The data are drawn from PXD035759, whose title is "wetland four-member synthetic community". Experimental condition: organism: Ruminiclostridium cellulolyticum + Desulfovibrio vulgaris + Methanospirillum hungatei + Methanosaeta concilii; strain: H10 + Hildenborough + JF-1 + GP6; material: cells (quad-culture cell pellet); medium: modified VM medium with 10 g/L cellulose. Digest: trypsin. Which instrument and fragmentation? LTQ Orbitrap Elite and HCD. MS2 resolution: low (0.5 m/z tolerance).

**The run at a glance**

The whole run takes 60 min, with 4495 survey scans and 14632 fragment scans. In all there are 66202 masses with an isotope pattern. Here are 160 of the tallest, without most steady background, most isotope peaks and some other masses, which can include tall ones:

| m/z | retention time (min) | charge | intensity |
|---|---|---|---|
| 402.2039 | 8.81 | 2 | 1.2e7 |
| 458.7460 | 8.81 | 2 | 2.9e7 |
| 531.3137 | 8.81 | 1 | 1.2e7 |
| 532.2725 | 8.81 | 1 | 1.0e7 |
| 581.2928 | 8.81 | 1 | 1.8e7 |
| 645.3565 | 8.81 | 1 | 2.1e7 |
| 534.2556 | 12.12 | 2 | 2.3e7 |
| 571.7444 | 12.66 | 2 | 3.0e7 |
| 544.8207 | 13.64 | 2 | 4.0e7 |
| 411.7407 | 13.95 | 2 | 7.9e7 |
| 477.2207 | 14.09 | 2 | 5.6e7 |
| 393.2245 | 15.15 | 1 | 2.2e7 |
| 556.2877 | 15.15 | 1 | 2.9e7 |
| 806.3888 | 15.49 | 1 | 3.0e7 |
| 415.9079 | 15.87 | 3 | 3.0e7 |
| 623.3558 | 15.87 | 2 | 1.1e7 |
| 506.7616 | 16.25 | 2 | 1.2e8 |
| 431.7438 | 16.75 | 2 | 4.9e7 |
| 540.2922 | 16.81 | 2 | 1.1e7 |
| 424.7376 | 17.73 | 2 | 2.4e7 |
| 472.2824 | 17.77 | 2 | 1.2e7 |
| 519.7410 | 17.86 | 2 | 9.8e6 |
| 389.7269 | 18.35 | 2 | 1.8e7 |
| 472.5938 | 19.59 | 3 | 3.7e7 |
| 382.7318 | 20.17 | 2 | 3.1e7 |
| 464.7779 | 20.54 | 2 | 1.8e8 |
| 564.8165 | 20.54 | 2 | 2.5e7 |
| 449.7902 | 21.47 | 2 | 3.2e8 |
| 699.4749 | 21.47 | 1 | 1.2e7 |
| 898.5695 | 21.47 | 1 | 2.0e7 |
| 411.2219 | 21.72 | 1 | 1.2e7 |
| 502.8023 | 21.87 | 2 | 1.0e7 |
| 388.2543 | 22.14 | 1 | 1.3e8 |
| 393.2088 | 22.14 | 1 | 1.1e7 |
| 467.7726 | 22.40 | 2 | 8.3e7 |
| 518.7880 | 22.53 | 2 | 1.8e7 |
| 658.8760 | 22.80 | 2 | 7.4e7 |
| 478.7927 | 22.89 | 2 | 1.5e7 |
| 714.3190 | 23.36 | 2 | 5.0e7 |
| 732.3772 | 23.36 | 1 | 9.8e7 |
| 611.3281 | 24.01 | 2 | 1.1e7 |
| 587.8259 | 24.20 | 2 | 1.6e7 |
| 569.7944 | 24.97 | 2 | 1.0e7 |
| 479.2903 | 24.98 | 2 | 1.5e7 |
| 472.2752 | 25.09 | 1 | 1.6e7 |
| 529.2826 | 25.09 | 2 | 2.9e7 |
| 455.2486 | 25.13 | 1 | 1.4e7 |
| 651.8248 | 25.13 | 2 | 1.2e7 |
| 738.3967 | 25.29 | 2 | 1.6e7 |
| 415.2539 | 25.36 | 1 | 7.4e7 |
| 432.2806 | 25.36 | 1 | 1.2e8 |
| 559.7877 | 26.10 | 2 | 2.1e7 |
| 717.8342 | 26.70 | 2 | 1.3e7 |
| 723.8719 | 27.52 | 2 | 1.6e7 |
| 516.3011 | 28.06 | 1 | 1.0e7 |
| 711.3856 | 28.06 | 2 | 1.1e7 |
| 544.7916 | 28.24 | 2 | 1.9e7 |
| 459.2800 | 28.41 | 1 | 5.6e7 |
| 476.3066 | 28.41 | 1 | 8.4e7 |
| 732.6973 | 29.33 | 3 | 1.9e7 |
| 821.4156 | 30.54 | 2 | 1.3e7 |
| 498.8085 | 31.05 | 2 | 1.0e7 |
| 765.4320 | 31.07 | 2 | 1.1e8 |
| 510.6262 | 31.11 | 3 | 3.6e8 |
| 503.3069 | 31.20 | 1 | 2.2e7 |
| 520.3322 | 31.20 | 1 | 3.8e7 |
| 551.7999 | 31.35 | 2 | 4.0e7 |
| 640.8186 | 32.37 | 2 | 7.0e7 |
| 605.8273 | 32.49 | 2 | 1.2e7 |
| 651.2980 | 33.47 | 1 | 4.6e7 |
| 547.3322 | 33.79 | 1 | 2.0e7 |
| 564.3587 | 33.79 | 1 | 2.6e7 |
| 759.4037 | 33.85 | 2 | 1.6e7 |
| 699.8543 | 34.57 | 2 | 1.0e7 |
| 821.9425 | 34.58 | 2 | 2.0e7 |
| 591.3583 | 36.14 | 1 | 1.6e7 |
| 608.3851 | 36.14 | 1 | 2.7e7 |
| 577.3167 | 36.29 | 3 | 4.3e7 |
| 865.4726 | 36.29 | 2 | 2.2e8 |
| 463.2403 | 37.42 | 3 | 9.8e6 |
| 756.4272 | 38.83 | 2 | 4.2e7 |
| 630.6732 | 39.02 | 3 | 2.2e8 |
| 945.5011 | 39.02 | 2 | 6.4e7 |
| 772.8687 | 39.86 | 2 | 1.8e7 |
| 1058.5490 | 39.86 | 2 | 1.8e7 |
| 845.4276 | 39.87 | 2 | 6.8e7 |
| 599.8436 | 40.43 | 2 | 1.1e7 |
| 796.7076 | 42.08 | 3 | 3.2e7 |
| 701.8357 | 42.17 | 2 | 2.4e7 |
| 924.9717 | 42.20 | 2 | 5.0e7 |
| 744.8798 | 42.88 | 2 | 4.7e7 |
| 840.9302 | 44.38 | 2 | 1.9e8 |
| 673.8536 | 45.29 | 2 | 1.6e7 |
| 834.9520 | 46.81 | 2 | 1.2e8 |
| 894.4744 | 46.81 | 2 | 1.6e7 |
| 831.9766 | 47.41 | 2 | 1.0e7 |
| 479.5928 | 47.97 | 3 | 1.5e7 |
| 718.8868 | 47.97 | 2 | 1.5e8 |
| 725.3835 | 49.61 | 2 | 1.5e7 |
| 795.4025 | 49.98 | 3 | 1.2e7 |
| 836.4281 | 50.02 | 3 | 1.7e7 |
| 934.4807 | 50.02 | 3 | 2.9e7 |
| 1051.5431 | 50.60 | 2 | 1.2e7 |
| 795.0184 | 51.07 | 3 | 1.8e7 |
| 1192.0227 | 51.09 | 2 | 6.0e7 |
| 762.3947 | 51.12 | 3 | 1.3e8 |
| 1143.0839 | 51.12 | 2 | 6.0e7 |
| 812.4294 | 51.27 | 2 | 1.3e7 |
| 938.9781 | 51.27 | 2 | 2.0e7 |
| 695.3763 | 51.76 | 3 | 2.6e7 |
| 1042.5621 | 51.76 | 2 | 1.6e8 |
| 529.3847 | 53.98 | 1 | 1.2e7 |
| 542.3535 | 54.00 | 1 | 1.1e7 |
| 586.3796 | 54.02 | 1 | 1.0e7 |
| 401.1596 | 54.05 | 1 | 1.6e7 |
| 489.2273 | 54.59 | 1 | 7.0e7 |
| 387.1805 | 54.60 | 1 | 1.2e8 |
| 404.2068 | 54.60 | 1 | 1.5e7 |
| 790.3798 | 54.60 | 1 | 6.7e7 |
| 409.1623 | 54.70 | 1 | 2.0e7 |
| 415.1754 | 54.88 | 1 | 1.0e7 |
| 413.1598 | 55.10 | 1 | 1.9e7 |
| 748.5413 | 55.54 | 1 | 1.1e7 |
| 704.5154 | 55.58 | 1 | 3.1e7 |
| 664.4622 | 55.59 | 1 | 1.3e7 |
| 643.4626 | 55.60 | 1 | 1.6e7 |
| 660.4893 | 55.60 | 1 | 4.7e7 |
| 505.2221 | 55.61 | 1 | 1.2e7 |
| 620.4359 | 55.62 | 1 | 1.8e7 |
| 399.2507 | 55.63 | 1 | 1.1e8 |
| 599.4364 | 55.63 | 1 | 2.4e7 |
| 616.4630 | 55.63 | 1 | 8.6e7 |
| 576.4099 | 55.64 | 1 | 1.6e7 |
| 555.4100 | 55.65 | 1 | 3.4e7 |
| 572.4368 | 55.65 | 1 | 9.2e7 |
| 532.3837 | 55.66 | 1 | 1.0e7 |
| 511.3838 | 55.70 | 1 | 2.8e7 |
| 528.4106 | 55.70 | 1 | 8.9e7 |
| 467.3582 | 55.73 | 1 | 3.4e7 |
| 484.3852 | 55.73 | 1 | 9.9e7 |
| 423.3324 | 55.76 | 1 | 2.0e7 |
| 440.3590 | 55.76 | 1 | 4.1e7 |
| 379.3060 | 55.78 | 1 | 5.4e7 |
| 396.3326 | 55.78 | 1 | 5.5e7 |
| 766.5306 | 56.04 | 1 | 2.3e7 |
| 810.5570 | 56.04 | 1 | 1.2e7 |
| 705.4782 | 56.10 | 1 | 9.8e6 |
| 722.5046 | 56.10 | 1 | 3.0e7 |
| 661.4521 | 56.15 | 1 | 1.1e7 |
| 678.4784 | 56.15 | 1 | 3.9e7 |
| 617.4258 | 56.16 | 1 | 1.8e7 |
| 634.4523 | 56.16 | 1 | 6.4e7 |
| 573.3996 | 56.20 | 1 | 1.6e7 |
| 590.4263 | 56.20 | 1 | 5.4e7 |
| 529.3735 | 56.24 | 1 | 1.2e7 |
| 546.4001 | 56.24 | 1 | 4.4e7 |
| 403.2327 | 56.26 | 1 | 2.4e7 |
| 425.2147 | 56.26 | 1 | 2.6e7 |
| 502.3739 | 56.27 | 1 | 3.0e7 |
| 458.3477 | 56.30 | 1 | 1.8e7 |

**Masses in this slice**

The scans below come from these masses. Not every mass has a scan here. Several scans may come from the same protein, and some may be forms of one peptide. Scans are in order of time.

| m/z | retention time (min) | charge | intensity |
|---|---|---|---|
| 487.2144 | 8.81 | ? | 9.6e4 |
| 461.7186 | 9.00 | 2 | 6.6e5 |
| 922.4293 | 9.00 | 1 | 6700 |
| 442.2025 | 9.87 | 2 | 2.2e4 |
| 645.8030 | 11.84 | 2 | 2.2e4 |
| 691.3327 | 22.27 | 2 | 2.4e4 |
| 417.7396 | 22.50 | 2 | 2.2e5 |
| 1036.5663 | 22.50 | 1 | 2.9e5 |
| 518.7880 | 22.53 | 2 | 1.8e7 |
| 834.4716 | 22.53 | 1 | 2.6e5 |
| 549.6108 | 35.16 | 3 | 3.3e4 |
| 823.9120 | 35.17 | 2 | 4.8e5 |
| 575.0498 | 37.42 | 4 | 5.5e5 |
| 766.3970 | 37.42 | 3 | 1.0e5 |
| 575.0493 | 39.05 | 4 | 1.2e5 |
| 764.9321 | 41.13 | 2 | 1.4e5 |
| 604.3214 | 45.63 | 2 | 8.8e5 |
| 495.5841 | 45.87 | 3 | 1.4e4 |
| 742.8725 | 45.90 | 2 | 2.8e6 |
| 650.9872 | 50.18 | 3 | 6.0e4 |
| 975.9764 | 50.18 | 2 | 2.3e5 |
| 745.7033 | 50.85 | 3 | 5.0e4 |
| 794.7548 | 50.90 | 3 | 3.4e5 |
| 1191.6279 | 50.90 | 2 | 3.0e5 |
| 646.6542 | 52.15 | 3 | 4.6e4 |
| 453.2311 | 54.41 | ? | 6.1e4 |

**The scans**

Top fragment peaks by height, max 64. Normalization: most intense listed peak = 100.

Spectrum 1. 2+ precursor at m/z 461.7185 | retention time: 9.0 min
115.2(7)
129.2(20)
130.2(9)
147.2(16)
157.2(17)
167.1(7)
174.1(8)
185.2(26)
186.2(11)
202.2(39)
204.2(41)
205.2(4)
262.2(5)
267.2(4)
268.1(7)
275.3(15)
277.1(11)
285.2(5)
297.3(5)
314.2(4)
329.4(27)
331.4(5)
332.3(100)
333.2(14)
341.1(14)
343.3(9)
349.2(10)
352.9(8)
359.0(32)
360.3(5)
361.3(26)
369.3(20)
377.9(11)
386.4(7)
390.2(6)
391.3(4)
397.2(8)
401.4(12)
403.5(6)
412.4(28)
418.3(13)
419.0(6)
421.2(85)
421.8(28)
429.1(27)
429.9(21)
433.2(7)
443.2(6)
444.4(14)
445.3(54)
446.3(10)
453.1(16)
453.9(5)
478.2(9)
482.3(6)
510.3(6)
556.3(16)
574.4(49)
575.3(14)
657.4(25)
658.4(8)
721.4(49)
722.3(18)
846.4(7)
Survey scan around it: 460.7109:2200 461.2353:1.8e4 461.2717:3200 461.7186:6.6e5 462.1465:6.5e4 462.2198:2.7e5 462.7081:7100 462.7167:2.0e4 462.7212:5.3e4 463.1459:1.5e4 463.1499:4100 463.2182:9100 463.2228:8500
Fragment annotation: 147.2 y1, 204.2 y2, 275.3 y3, 332.3 y4, 445.3 y5, 574.4 y6, 721.4 y7, 361.3 y7(2+), 418.3 y8(2+), 202.2 b2, 349.2 b3, 478.2 b4, 129.2 y1-H2O, 314.2 y4-H2O, 185.2 b2-NH3, 174.1 a2, 446.3 y5+i, 575.3 y6+i, 722.3 y7+i
First choice: SNM(ox)EIGAGK (near certain)
From: Large ribosomal subunit protein uL23 (rplW, B8I7Y1)

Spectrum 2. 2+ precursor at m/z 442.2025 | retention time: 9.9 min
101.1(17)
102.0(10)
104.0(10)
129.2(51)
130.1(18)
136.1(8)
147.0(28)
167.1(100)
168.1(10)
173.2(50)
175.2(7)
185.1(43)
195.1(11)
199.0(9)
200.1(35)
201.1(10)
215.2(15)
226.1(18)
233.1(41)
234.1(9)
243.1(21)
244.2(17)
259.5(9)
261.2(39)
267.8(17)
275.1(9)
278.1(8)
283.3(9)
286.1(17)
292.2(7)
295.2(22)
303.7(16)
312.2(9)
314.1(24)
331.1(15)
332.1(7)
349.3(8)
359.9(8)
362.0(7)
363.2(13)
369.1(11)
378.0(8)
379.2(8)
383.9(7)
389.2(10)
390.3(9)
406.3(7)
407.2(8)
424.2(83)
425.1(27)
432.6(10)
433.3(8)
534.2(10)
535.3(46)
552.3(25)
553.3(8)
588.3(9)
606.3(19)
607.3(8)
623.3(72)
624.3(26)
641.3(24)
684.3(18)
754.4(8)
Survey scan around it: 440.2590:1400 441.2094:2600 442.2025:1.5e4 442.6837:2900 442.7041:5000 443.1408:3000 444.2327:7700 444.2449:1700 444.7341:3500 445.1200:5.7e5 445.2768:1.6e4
Fragment annotation: 147.0 y1, 261.2 y2, 424.2 y3, 552.3 y4, 623.3 y5, 312.2 y5(2+), 754.4 y6, 332.1 b3, 406.3 y3-H2O, 407.2 y3-NH3, 535.3 y4-NH3, 314.1 b3-H2O, 233.1 a2, 243.1 b2-H2O or y2-H2O, 606.3 b5-NH3 or y5-NH3, 104.0 immonium M, 136.1 immonium Y, 425.1 y3+i, 553.3 y4+i, 624.3 y5+i
First choice: EMAQYNK (near certain)
From: Chaperone protein DnaK (dnaK, B8I305)

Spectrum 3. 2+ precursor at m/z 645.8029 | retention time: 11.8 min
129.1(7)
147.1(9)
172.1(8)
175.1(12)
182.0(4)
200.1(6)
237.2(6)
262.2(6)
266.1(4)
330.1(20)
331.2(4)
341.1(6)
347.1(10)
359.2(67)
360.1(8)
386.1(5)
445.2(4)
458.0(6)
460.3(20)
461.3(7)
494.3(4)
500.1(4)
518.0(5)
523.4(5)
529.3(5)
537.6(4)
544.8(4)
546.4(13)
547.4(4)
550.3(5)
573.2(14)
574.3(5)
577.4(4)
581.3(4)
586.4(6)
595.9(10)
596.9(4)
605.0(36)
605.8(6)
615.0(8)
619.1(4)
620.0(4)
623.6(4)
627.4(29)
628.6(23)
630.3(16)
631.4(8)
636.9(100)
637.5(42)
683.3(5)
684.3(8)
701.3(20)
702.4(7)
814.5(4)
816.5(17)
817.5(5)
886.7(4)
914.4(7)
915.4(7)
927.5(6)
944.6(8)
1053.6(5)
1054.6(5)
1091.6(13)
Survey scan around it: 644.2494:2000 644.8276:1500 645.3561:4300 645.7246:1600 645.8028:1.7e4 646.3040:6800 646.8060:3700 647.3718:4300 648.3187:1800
Fragment annotation: 147.1 y1, 262.2 y2, 359.2 y3, 460.3 y4, 630.3 y6, 701.3 y7, 816.5 y8, 944.6 y9, 1091.6 y10, 546.4 y10(2+), 200.1 b2, 347.1 b3, 129.1 y1-H2O, 341.1 y3-H2O, 683.3 y7-H2O, 684.3 y7-NH3, 927.5 y9-NH3, 330.1 b3-NH3, 914.4 b9-H2O, 172.1 a2, 573.2 b5-NH3 or y5, 636.9 prec-H2O(2+), 360.1 y3+i, 461.3 y4+i, 631.4 y6+i, 702.4 y7+i, 817.5 y8+i
First choice: QAM(ox)QDAGLTPDK (near certain)
From: Chaperone protein DnaK (dnaK, B8I305)

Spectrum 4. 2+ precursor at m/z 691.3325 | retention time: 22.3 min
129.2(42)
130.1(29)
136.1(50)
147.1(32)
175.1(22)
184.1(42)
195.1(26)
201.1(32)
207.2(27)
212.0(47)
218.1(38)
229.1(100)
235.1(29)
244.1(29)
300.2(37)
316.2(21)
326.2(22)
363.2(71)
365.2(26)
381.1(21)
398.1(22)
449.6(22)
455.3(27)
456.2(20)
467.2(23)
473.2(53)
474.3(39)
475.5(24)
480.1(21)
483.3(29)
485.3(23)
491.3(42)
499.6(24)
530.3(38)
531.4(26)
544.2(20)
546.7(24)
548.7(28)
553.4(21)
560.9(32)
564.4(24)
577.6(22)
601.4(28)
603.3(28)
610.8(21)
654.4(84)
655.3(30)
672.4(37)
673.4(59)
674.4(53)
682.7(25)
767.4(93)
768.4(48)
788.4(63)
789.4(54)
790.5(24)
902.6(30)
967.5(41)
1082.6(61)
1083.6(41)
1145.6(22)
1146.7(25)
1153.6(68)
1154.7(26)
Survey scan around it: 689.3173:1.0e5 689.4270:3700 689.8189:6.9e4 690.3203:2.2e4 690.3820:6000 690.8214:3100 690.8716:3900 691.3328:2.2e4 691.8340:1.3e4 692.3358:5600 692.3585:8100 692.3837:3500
Fragment annotation: 147.1 y1, 363.2 y3, 491.3 y4, 654.4 y5, 767.4 y6, 967.5 y8, 1082.6 y9, 1153.6 y10, 577.6 y10(2+), 229.1 b2, 300.2 b3, 129.2 y1-H2O, 398.1 b4-NH3, 485.3 b5-NH3, 201.1 a2, 682.7 prec-H2O(2+), 136.1 immonium Y, 655.3 y5+i, 768.4 y6+i, 1083.6 y9+i, 1154.7 y10+i
First choice: NNADSLIYQSEK (near certain)
From: Chaperone protein DnaK (dnaK, B8I305)

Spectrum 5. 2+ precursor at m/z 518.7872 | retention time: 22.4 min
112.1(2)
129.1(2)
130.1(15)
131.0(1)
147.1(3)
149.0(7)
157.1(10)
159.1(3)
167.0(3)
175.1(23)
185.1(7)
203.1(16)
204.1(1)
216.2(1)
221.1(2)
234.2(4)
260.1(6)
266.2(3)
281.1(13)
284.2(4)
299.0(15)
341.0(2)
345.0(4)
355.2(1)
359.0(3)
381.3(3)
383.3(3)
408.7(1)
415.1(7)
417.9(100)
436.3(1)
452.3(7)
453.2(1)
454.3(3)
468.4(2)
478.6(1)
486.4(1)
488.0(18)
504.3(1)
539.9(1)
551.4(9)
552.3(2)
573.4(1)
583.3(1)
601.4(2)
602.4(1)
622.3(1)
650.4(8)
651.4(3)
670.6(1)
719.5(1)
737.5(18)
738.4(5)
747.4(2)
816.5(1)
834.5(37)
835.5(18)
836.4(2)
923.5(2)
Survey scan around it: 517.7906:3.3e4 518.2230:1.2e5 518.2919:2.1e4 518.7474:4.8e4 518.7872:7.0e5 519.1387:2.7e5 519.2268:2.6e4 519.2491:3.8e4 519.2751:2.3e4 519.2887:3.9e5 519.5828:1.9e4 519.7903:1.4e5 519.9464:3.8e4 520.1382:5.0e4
Fragment annotation: 147.1 y1, 234.2 y2, 381.3 y3, 452.3 y4, 551.4 y5, 650.4 y6, 737.5 y7, 834.5 y8, 417.9 y8(2+), 203.1 b2, 129.1 y1-H2O, 130.1 y1-NH3, 185.1 b2-H2O, 175.1 a2, 453.2 y4+i, 552.3 y5+i, 651.4 y6+i, 738.4 y7+i, 835.5 y8+i
First choice: TTPSVVAFSK (near certain)
From: Chaperone protein DnaK (dnaK, B8I305)

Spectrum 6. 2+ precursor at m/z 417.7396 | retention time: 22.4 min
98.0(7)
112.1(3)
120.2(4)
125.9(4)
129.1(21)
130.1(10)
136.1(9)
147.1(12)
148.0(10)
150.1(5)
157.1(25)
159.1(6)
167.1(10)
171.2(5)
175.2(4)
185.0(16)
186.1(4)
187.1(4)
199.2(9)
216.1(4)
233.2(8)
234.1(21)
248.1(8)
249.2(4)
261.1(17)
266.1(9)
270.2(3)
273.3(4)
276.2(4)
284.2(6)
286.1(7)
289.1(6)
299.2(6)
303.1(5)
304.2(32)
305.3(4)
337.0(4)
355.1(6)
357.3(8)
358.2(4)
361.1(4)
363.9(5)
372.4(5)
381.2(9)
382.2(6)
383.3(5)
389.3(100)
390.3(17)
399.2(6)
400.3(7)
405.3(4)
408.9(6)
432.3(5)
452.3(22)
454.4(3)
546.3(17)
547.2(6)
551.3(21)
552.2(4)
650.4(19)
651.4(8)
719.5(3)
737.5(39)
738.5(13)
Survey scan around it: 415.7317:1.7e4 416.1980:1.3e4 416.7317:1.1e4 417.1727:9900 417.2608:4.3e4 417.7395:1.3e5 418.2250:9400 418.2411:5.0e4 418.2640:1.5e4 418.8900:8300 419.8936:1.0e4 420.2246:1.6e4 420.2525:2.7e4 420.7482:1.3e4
Compared with scan 5, this peptide measures about 202.10 Da lighter. The two peak together, so the shorter may have broken off the longer in the ion source. Recurring here: scan 5's y1, y2, y3, y4, y5, y6 and y7.
Fragment annotation: 147.1 y1, 234.1 y2, 381.2 y3, 452.3 y4, 551.3 y5, 650.4 y6, 737.5 y7, 185.0 b2, 284.2 b3, 454.4 b5, 129.1 y1-H2O, 167.1 b2-H2O, 266.1 b3-H2O, 157.1 a2, 120.2 immonium F, 552.2 y5+i, 651.4 y6+i, 738.5 y7+i
First choice: PSVVAFSK (near certain)
From: Chaperone protein DnaK (dnaK, B8I305)

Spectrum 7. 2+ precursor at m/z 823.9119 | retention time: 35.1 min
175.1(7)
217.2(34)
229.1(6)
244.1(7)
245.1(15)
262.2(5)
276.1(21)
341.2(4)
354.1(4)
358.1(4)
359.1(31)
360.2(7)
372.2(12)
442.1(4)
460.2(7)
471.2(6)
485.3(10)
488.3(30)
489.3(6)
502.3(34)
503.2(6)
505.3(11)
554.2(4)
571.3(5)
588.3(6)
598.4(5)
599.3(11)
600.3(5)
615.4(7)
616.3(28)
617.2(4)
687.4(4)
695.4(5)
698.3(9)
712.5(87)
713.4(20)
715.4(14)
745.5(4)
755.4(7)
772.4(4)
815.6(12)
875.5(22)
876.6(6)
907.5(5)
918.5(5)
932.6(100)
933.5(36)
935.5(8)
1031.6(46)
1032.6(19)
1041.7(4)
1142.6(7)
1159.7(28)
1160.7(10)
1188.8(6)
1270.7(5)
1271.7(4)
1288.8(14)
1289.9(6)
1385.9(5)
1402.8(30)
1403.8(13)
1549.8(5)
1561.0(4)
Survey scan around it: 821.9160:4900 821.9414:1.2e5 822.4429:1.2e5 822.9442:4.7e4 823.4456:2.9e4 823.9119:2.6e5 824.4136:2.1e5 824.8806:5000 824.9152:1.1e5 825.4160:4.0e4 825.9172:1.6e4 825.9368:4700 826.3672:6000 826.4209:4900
Fragment annotation: 175.1 y1, 276.1 y2, 502.3 y4, 615.4 y5, 712.5 y6, 875.5 y7, 932.6 y8, 1031.6 y9, 1159.7 y10, 1288.8 y11, 1402.8 y12, 1549.8 y13, 245.1 b2, 359.1 b3, 488.3 b4, 616.3 b5, 715.4 b6, 772.4 b7, 935.5 b8, 485.3 y4-NH3, 695.4 y6-NH3, 1142.6 y10-NH3, 1270.7 y11-H2O, 1385.9 y12-NH3, 341.2 b3-H2O, 471.2 b4-NH3, 599.3 b5-NH3, 698.3 b6-NH3, 755.4 b7-NH3, 918.5 b8-NH3, 217.2 a2, 460.2 a4, 588.3 a5, 687.4 a6, 907.5 a8, 360.2 b3+i, 489.3 b4+i, 503.2 y4+i, 600.3 b5-NH3+i, 617.2 b5+i, 713.4 y6+i, 876.6 y7+i, 933.5 y8+i, 1160.7 y10+i, 1289.9 y11+i, 1403.8 y12+i
First choice: PFNEQVGYPLPETR (near certain)
From: Zn-dependent hydrolase of the beta-lactamase fold protein (Ccel_1093, B8HZV2)

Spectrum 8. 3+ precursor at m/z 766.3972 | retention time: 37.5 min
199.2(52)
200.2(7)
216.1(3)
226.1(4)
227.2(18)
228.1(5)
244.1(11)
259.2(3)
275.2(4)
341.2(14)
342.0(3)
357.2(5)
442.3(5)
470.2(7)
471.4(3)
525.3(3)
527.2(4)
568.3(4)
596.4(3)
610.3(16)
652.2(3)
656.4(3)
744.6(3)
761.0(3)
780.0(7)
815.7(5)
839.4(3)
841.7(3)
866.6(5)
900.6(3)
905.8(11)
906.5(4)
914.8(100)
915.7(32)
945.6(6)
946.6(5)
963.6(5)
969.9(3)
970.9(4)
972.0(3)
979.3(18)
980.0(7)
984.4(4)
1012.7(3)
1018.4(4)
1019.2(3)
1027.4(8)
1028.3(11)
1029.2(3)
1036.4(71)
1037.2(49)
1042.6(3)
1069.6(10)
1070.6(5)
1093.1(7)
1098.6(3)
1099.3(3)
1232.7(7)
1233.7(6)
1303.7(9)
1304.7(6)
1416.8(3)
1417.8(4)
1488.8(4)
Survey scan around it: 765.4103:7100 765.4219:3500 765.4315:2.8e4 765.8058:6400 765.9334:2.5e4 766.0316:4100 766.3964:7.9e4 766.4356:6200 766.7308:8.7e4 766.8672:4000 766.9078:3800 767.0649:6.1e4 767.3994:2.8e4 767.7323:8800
Fragment annotation: 275.2 y2, 527.2 y4, 656.4 y5, 1069.6 y9, 1232.7 y10, 1303.7 y11, 1416.8 y12, 744.6 y13(2+), 780.0 y14(2+), 815.7 y15(2+), 914.8 y17(2+), 610.3 y17(3+), 979.3 y18(2+), 1036.4 y19(2+), 227.2 b2, 341.2 b3, 470.2 b4, 905.8 y17-H2O(2+), 199.2 a2, 442.3 a4, 1070.6 y9+i, 1233.7 y10+i, 1304.7 y11+i, 1417.8 y12+i
First choice: IINEPTAAALAYGLDKEHDQK (near certain)
From: Chaperone protein DnaK (dnaK, B8I305)

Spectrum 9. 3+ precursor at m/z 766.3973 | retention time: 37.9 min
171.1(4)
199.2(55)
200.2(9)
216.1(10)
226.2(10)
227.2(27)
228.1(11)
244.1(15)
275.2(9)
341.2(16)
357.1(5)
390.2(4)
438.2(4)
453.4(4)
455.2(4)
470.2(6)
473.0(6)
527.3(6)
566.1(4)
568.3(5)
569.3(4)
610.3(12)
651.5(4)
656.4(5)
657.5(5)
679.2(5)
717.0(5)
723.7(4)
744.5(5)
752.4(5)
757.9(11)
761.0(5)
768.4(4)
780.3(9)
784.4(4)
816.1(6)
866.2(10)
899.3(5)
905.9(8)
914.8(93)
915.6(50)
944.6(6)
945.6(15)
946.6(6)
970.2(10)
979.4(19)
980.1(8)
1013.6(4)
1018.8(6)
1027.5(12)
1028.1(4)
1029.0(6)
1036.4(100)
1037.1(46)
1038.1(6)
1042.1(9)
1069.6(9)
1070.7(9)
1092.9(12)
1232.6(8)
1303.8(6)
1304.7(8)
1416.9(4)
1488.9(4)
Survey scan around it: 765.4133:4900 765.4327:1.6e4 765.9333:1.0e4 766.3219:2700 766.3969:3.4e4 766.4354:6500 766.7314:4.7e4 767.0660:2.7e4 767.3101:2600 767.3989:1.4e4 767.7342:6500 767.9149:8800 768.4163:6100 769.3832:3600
The same precursor as scan 8 and at about the same time. The peaks in common include scan 8's y11, y12, y13(2+), y14(2+), y17(2+), y17(3+), y18(2+) and y19(2+).
Fragment annotation: 275.2 y2, 390.2 y3, 527.3 y4, 656.4 y5, 784.4 y6, 899.3 y7, 1069.6 y9, 1232.6 y10, 1303.8 y11, 1416.9 y12, 744.5 y13(2+), 780.3 y14(2+), 866.2 y16(2+), 914.8 y17(2+), 610.3 y17(3+), 979.4 y18(2+), 1036.4 y19(2+), 1092.9 y20(2+), 227.2 b2, 341.2 b3, 470.2 b4, 757.9 b15(2+), 970.2 y18-H2O(2+), 453.4 b4-NH3, 945.6 b18-H2O(2+), 199.2 a2, 905.9 y17-H2O(2+) or y17-NH3(2+), 1027.5 y19-H2O(2+) or y19-NH3(2+)
First choice: IINEPTAAALAYGLDKEHDQK (near certain)
From: Chaperone protein DnaK (dnaK, B8I305)

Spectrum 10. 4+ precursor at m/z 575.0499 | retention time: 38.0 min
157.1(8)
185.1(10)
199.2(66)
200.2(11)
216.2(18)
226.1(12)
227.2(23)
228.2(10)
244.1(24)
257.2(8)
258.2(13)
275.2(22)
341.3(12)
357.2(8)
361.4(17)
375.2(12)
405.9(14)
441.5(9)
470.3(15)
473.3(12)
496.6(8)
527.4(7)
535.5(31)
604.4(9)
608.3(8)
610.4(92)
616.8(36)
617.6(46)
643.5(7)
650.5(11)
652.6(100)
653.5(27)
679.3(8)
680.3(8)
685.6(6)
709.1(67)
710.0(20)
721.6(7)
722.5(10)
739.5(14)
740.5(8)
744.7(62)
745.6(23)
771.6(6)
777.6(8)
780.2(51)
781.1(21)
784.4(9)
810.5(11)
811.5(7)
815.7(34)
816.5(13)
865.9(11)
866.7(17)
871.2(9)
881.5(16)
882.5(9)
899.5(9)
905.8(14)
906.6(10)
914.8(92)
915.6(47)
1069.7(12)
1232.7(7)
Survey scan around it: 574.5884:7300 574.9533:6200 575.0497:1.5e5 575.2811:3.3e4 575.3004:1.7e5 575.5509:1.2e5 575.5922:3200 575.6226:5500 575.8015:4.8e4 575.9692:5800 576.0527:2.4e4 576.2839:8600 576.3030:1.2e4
The same neutral mass as scan 9, in a different charge state and at about the same time. The peaks in common include scan 9's y7, y9, y10, y13(2+), y14(2+), y16(2+), y17(2+) and y17(3+).
Fragment annotation: 275.2 y2, 527.4 y4, 784.4 y6, 899.5 y7, 1069.7 y9, 535.5 y9(2+), 1232.7 y10, 616.8 y10(2+), 652.6 y11(2+), 709.1 y12(2+), 473.3 y12(3+), 744.7 y13(2+), 496.6 y13(3+), 780.2 y14(2+), 815.7 y15(2+), 865.9 y16(2+), 914.8 y17(2+), 610.4 y17(3+), 227.2 b2, 341.3 b3, 470.3 b4, 739.5 b7, 810.5 b8, 881.5 b9, 257.2 y2-H2O, 258.2 y2-NH3, 199.2 a2, 740.5 b7+i, 811.5 b8+i, 882.5 b9+i
First choice: IINEPTAAALAYGLDKEHDQK (near certain)
From: Chaperone protein DnaK (dnaK, B8I305)

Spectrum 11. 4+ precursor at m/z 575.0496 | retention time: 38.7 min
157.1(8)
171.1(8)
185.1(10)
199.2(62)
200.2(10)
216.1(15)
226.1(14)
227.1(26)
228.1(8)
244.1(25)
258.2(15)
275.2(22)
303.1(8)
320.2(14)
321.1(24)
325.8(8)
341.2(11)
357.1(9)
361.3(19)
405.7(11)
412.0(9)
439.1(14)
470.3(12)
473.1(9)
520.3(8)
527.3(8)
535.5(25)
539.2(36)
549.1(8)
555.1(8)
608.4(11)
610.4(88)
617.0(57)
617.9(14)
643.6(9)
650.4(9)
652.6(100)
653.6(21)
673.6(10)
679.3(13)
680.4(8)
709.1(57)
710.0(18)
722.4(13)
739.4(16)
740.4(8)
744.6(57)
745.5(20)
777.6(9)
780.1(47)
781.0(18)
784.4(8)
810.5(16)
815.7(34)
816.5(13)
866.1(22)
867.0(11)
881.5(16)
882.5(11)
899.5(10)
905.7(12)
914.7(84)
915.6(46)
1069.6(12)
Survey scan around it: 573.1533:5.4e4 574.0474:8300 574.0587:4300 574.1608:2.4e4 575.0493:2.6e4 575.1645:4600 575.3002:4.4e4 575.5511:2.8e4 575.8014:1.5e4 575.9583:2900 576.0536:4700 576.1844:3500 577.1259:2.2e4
Same neutral mass as scan 8, in a different charge state. The peaks in common include that scan's y2, y4, y9, y13(2+), y14(2+), y15(2+), y17(2+) and y17(3+).
Fragment annotation: 275.2 y2, 527.3 y4, 784.4 y6, 899.5 y7, 1069.6 y9, 535.5 y9(2+), 617.0 y10(2+), 652.6 y11(2+), 709.1 y12(2+), 744.6 y13(2+), 780.1 y14(2+), 815.7 y15(2+), 866.1 y16(2+), 914.7 y17(2+), 610.4 y17(3+), 227.1 b2, 341.2 b3, 171.1 b3(2+), 470.3 b4, 739.4 b7, 810.5 b8, 881.5 b9, 258.2 y2-NH3, 650.4 b6-H2O, 722.4 b7-NH3, 199.2 a2, 740.4 b7+i, 882.5 b9+i
First choice: IINEPTAAALAYGLDKEHDQK (near certain)
From: Chaperone protein DnaK (dnaK, B8I305)

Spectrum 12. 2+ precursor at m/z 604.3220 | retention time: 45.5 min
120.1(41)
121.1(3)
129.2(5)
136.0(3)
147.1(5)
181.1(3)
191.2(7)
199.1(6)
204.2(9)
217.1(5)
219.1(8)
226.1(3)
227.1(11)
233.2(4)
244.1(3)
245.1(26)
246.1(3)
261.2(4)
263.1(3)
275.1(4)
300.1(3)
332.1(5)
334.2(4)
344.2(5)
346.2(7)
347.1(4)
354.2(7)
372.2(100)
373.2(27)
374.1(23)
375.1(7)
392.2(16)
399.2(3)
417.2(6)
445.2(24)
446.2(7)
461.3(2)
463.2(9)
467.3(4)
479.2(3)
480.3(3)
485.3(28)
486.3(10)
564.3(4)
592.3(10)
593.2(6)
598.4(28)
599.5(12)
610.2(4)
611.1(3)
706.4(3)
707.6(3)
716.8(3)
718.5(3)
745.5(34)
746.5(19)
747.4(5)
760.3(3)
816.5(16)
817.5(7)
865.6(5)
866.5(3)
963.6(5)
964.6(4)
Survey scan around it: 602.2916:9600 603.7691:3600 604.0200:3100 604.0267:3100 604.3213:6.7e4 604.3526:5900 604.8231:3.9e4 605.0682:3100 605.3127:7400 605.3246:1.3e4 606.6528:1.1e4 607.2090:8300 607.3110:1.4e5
Fragment annotation: 147.1 y1, 204.2 y2, 275.1 y3, 372.2 y4, 485.3 y5, 598.4 y6, 745.5 y7, 816.5 y8, 963.6 y9, 245.1 b2, 392.2 b3, 463.2 b4, 610.2 b5, 129.2 y1-H2O, 354.2 y4-H2O, 227.1 b2-H2O, 445.2 b4-H2O, 592.3 b5-H2O, 217.1 a2, 120.1 immonium F, 373.2 y4+i, 446.2 b4-H2O+i, 486.3 y5+i, 599.5 y6+i, 746.5 y7+i, 817.5 y8+i
First choice: EDFAFIIPAGK (near certain)
From: Cupin 2 conserved barrel domain protein (Ccel_1073, B8HZT2)

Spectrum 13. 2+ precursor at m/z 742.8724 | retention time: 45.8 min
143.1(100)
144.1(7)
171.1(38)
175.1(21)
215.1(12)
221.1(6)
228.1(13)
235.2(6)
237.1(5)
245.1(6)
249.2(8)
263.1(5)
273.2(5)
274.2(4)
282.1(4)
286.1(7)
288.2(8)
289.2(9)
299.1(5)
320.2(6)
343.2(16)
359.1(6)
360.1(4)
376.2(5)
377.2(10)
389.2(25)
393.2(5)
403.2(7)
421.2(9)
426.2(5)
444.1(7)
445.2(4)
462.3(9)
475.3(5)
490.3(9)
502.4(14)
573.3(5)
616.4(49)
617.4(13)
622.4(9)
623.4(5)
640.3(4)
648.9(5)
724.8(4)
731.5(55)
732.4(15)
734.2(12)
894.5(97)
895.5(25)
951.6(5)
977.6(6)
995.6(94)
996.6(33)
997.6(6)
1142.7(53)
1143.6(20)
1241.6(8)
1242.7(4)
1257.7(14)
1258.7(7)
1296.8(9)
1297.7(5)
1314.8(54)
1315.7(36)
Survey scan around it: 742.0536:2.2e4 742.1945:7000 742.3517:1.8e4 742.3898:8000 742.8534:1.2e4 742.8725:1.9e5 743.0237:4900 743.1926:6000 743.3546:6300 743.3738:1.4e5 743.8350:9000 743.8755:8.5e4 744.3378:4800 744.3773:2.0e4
Fragment annotation: 175.1 y1, 288.2 y2, 389.2 y3, 502.4 y4, 616.4 y5, 731.5 y6, 894.5 y7, 995.6 y8, 1142.7 y9, 1257.7 y10, 1314.8 y11, 171.1 b2, 228.1 b3, 343.2 b4, 490.3 b5, 977.6 y8-H2O, 573.3 b6-H2O, 143.1 a2, 462.3 a5, 734.2 prec-H2O(2+), 617.4 y5+i, 732.4 y6+i, 895.5 y7+i, 996.6 y8+i, 1143.6 y9+i, 1258.7 y10+i, 1315.7 y11+i
First choice: GIGDFTYDNITIR (near certain)
From: Zn-dependent hydrolase of the beta-lactamase fold protein (Ccel_1093, B8HZV2)

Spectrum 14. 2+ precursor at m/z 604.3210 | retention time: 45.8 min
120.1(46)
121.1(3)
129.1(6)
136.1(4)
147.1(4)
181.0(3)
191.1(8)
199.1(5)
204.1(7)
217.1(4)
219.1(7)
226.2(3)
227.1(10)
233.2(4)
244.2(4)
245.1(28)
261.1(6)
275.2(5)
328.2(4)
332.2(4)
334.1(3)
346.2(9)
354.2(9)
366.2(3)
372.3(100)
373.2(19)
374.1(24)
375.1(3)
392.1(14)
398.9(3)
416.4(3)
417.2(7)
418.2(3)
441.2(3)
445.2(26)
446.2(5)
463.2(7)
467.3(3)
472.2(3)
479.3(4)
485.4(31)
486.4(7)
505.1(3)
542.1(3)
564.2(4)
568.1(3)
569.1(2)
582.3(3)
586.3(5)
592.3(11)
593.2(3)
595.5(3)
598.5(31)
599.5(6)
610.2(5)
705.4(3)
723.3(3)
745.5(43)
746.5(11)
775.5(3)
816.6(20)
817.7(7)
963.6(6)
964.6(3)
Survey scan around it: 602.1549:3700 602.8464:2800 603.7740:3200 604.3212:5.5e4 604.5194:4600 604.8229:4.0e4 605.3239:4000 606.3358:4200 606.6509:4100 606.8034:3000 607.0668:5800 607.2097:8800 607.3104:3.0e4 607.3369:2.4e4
Same precursor as scan 12 and at about the same time. The peaks in common include that scan's y2, y3, y4, y5, y6, y7, y8 and y9.
Fragment annotation: 147.1 y1, 204.1 y2, 275.2 y3, 372.3 y4, 485.4 y5, 598.5 y6, 745.5 y7, 816.6 y8, 963.6 y9, 245.1 b2, 392.1 b3, 463.2 b4, 610.2 b5, 723.3 b6, 129.1 y1-H2O, 354.2 y4-H2O, 227.1 b2-H2O, 374.1 b3-H2O, 445.2 b4-H2O, 592.3 b5-H2O, 705.4 b6-H2O, 217.1 a2, 582.3 a5, 120.1 immonium F, 373.2 y4+i, 375.1 b3-H2O+i, 446.2 b4-H2O+i, 486.4 y5+i, 593.2 b5-H2O+i, 599.5 y6+i, 746.5 y7+i, 817.7 y8+i, 964.6 y9+i
First choice: EDFAFIIPAGK (near certain)
From: Cupin 2 conserved barrel domain protein (Ccel_1073, B8HZT2)

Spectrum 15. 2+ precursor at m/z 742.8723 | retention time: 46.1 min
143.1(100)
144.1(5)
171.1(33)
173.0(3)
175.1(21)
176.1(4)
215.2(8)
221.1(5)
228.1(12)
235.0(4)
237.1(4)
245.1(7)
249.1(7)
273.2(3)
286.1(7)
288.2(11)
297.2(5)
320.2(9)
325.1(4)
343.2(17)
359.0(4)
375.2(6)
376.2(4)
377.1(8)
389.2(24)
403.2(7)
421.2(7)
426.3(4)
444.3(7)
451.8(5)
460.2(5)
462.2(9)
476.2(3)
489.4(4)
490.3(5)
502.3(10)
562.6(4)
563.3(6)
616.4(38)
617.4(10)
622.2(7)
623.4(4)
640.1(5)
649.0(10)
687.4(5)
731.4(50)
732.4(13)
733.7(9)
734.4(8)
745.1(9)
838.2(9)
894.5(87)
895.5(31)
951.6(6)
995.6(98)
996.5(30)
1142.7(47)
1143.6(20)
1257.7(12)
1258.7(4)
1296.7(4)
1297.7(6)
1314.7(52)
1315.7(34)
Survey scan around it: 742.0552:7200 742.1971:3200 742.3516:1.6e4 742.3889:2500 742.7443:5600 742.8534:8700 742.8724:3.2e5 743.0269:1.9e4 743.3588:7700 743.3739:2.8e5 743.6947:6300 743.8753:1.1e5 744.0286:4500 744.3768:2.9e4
Same precursor as scan 13 and at about the same time. Recurring here: scan 13's y4, y5, y6, y7, y8, y9, y10 and y11.
Fragment annotation: 175.1 y1, 288.2 y2, 389.2 y3, 502.3 y4, 616.4 y5, 731.4 y6, 894.5 y7, 995.6 y8, 1142.7 y9, 1257.7 y10, 1314.7 y11, 171.1 b2, 228.1 b3, 343.2 b4, 490.3 b5, 1296.7 y11-H2O, 649.0 y11-H2O(2+), 325.1 b4-H2O, 143.1 a2, 462.2 a5, 733.7 prec-H2O(2+), 617.4 y5+i, 732.4 y6+i, 895.5 y7+i, 996.5 y8+i, 1143.6 y9+i, 1258.7 y10+i, 1315.7 y11+i
First choice: GIGDFTYDNITIR (near certain)
From: Zn-dependent hydrolase of the beta-lactamase fold protein (Ccel_1093, B8HZV2)

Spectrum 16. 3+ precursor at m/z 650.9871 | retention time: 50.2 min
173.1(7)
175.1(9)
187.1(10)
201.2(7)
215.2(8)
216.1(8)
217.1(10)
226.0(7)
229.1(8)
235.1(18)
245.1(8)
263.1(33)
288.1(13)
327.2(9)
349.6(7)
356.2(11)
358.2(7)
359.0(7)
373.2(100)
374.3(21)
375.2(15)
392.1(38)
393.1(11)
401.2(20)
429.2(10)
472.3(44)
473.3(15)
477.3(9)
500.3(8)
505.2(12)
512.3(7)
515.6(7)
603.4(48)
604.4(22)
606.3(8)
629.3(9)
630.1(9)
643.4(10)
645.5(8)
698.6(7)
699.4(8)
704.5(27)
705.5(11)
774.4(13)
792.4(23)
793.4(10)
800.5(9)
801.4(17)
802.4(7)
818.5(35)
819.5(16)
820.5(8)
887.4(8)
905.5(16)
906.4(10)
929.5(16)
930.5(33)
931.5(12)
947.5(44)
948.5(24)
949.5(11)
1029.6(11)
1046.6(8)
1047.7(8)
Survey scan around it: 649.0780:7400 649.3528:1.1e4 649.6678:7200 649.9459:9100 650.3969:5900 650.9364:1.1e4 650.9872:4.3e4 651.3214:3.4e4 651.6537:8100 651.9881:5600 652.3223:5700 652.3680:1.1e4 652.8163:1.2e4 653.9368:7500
Fragment annotation: 175.1 y1, 373.2 y3, 187.1 y3(2+), 472.3 y4, 603.4 y5, 704.5 y6, 818.5 y7, 947.5 y8, 1046.6 y9, 263.1 b2, 392.1 b3, 505.2 b4, 606.3 b5, 792.4 b7, 905.5 b8, 356.2 y3-NH3, 800.5 y7-H2O, 801.4 y7-NH3, 929.5 y8-H2O, 245.1 b2-H2O, 774.4 b7-H2O, 235.1 a2, 477.3 a4, 374.3 y3+i, 393.1 b3+i, 473.3 y4+i, 604.4 y5+i, 705.5 y6+i, 793.4 b7+i, 802.4 y7-NH3+i, 819.5 y7+i, 906.4 b8+i, 948.5 y8+i
First choice: FDEITADLVENTMVPTR (near certain)
From: Chaperone protein DnaK (dnaK, B8I305)

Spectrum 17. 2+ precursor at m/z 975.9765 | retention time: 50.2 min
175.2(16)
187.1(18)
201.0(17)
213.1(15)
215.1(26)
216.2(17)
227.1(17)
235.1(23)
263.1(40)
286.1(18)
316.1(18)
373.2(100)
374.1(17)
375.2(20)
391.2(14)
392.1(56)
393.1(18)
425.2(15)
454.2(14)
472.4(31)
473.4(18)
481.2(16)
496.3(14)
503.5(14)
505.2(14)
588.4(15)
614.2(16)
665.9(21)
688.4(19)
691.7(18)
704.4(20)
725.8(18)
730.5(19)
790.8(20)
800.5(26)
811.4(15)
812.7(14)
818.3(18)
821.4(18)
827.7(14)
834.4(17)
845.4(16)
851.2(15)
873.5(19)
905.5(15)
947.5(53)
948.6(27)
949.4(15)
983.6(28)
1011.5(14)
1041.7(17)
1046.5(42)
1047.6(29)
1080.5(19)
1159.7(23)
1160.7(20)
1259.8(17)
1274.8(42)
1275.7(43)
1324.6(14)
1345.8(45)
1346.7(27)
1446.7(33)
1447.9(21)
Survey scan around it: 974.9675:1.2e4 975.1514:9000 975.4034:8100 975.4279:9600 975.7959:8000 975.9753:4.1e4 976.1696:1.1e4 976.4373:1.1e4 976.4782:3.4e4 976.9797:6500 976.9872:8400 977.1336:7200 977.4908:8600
Same neutral mass as scan 16, at another charge and at about the same time. Shared peaks include scan 16's b8, y1, y3, y4, y6, y7, y8 and y9.
Fragment annotation: 175.2 y1, 373.2 y3, 472.4 y4, 704.4 y6, 818.3 y7, 947.5 y8, 1046.5 y9, 1159.7 y10, 1274.8 y11, 1345.8 y12, 1446.7 y13, 263.1 b2, 392.1 b3, 505.2 b4, 905.5 b8, 454.2 y4-H2O, 800.5 y7-H2O, 235.1 a2, 393.1 b3+i, 948.6 y8+i, 1047.6 y9+i, 1160.7 y10+i, 1346.7 y12+i, 1447.9 y13+i
First choice: FDEITADLVENTMVPTR (near certain)
From: Chaperone protein DnaK (dnaK, B8I305)

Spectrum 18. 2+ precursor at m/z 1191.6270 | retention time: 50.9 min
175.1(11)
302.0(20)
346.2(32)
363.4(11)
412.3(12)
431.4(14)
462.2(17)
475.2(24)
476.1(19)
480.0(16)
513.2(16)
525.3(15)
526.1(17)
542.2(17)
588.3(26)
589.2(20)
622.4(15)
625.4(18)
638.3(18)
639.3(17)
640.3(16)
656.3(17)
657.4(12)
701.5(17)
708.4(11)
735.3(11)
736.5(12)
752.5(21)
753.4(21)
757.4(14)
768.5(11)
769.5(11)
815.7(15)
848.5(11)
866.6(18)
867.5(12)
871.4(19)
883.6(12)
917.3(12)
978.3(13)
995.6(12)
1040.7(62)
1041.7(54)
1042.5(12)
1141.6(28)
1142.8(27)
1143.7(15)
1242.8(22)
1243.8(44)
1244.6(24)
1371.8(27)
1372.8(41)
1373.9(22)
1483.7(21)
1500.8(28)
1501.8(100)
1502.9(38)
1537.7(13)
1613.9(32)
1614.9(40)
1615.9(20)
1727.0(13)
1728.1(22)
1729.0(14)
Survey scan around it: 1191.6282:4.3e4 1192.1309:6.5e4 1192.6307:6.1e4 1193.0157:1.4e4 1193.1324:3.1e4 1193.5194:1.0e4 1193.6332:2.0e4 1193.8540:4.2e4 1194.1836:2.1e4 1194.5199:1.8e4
Fragment annotation: 175.1 y1, 346.2 y3, 475.2 y4, 588.3 y5, 701.5 y6, 1040.7 y9, 1141.6 y10, 1242.8 y11, 1371.8 y12, 1500.8 y13, 1613.9 y14, 1727.0 y15, 542.2 b5, 656.3 b6, 1483.7 y13-NH3, 525.3 b5-NH3, 638.3 b6-H2O, 752.5 b7-NH3
First choice: LLNNSNLLEETTPEIILEGNR (near certain)
From: CobQ/CobB/MinD/ParA nucleotide binding domain-containing protein (Ccel_0551, B8I6P1)

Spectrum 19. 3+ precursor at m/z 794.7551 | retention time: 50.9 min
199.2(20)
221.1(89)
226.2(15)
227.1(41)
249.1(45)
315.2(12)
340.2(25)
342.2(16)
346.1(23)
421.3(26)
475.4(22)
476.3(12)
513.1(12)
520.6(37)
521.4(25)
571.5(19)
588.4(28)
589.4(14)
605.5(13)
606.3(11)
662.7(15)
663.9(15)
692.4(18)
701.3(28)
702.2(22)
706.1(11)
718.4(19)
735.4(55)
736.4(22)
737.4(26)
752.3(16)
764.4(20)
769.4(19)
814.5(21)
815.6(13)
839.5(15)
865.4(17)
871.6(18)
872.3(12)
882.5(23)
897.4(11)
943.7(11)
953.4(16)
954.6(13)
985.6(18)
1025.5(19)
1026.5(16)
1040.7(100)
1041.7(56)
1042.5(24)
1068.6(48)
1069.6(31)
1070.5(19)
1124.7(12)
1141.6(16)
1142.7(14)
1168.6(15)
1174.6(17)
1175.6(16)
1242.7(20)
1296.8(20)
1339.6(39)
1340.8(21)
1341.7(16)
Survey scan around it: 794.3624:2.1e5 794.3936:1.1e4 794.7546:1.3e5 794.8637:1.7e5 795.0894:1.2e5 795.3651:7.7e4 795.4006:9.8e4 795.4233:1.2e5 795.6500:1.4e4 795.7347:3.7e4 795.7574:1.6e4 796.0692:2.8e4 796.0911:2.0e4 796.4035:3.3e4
The same neutral mass as scan 18, at another charge and at about the same time. Shared peaks include that scan's y3, y4, y5, y6, y9, y10 and y11.
Fragment annotation: 346.1 y3, 475.4 y4, 588.4 y5, 701.3 y6, 814.5 y7, 943.7 y8, 1040.7 y9, 1141.6 y10, 571.5 y10(2+), 1242.7 y11, 227.1 b2, 769.4 b7, 882.5 b8, 865.4 b8-NH3, 199.2 a2, 589.4 y5+i, 815.6 y7+i, 1041.7 y9+i, 1142.7 y10+i
First choice: LLNNSNLLEETTPEIILEGNR (near certain)
From: CobQ/CobB/MinD/ParA nucleotide binding domain-containing protein (Ccel_0551, B8I6P1)

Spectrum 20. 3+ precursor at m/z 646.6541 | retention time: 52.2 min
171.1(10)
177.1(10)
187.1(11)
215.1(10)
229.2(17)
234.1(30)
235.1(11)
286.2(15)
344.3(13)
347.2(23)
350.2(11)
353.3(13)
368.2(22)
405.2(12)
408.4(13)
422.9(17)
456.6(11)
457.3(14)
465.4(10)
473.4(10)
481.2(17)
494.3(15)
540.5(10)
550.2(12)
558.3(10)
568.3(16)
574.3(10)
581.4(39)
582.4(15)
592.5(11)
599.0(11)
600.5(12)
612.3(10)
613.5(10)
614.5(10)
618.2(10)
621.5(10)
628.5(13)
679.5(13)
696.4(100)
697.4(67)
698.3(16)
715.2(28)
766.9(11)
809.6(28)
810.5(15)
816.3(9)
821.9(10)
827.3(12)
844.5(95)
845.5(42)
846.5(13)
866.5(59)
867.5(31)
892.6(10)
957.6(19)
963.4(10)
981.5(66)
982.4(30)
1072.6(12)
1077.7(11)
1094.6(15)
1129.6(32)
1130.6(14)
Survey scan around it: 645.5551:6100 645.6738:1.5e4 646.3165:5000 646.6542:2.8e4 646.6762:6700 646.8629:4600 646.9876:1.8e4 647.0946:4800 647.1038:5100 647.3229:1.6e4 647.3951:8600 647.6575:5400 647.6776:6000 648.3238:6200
Fragment annotation: 234.1 y2, 347.2 y3, 494.3 y4, 581.4 y5, 696.4 y6, 809.6 y7, 405.2 y7(2+), 866.5 y8, 981.5 y9, 1094.6 y10, 612.3 y11(2+), 368.2 b3, 481.2 b4, 568.3 b5, 844.5 b7, 422.9 b7(2+), 957.6 b8, 1072.6 b9, 1129.6 b10, 679.5 b12(2+), 350.2 b3-H2O, 582.4 y5+i, 810.5 y7+i, 845.5 b7+i, 867.5 y8+i, 982.4 y9+i, 1130.6 b10+i
First choice: TEHLSFELDGLDSFLSK (near certain)
From: Zn-dependent hydrolase of the beta-lactamase fold protein (Ccel_1093, B8HZV2)

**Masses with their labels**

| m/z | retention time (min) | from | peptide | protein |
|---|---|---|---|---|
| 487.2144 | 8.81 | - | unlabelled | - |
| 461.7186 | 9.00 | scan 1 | SNM(ox)EIGAGK | rplW |
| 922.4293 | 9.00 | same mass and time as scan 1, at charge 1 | SNM(ox)EIGAGK | rplW |
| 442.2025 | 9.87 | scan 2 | EMAQYNK | dnaK |
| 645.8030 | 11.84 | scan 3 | QAM(ox)QDAGLTPDK | dnaK |
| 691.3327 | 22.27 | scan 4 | NNADSLIYQSEK | dnaK |
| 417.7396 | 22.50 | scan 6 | PSVVAFSK | dnaK |
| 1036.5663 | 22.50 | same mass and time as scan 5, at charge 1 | TTPSVVAFSK | dnaK |
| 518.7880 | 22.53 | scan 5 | TTPSVVAFSK | dnaK |
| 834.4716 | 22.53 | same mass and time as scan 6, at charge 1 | PSVVAFSK | dnaK |
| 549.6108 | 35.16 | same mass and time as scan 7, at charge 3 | PFNEQVGYPLPETR | Zn-dependent hydrolase of the beta-lactamase fold protein (B8HZV2) |
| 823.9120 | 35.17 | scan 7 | PFNEQVGYPLPETR | Zn-dependent hydrolase of the beta-lactamase fold protein (B8HZV2) |
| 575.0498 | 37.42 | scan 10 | IINEPTAAALAYGLDKEHDQK | dnaK |
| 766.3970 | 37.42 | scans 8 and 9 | IINEPTAAALAYGLDKEHDQK | dnaK |
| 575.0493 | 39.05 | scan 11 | IINEPTAAALAYGLDKEHDQK | dnaK |
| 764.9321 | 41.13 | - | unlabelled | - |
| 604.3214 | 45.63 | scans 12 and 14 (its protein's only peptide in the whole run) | EDFAFIIPAGK | Cupin 2 conserved barrel domain protein (B8HZT2) (rests on one peptide) |
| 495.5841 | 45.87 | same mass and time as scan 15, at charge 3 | GIGDFTYDNITIR | Zn-dependent hydrolase of the beta-lactamase fold protein (B8HZV2) |
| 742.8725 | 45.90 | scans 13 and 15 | GIGDFTYDNITIR | Zn-dependent hydrolase of the beta-lactamase fold protein (B8HZV2) |
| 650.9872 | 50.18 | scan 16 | FDEITADLVENTMVPTR | dnaK |
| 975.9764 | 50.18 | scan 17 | FDEITADLVENTMVPTR | dnaK |
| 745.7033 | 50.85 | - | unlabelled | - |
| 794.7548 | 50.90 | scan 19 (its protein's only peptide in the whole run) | LLNNSNLLEETTPEIILEGNR | CobQ/CobB/MinD/ParA nucleotide binding domain-containing protein (B8I6P1) (rests on one peptide) |
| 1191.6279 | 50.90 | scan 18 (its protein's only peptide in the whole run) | LLNNSNLLEETTPEIILEGNR | CobQ/CobB/MinD/ParA nucleotide binding domain-containing protein (B8I6P1) (rests on one peptide) |
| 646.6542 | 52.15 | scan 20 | TEHLSFELDGLDSFLSK | Zn-dependent hydrolase of the beta-lactamase fold protein (B8HZV2) |
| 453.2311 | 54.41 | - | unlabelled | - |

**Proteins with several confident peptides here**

- Scans 2, 3, 4, 5, 6, 8, 9, 10, 11, 16 and 17: 7 peptides of Chaperone protein DnaK (dnaK, B8I305). These scans cover residues 35-44, 144-164, 276-304, 417-423 and 508-519 of its 616 residues.
- Scans 7, 13, 15 and 20: 3 peptides of Zn-dependent hydrolase of the beta-lactamase fold protein (Ccel_1093, B8HZV2). These scans cover residues 25-38, 66-78 and 165-181 of its 211 residues.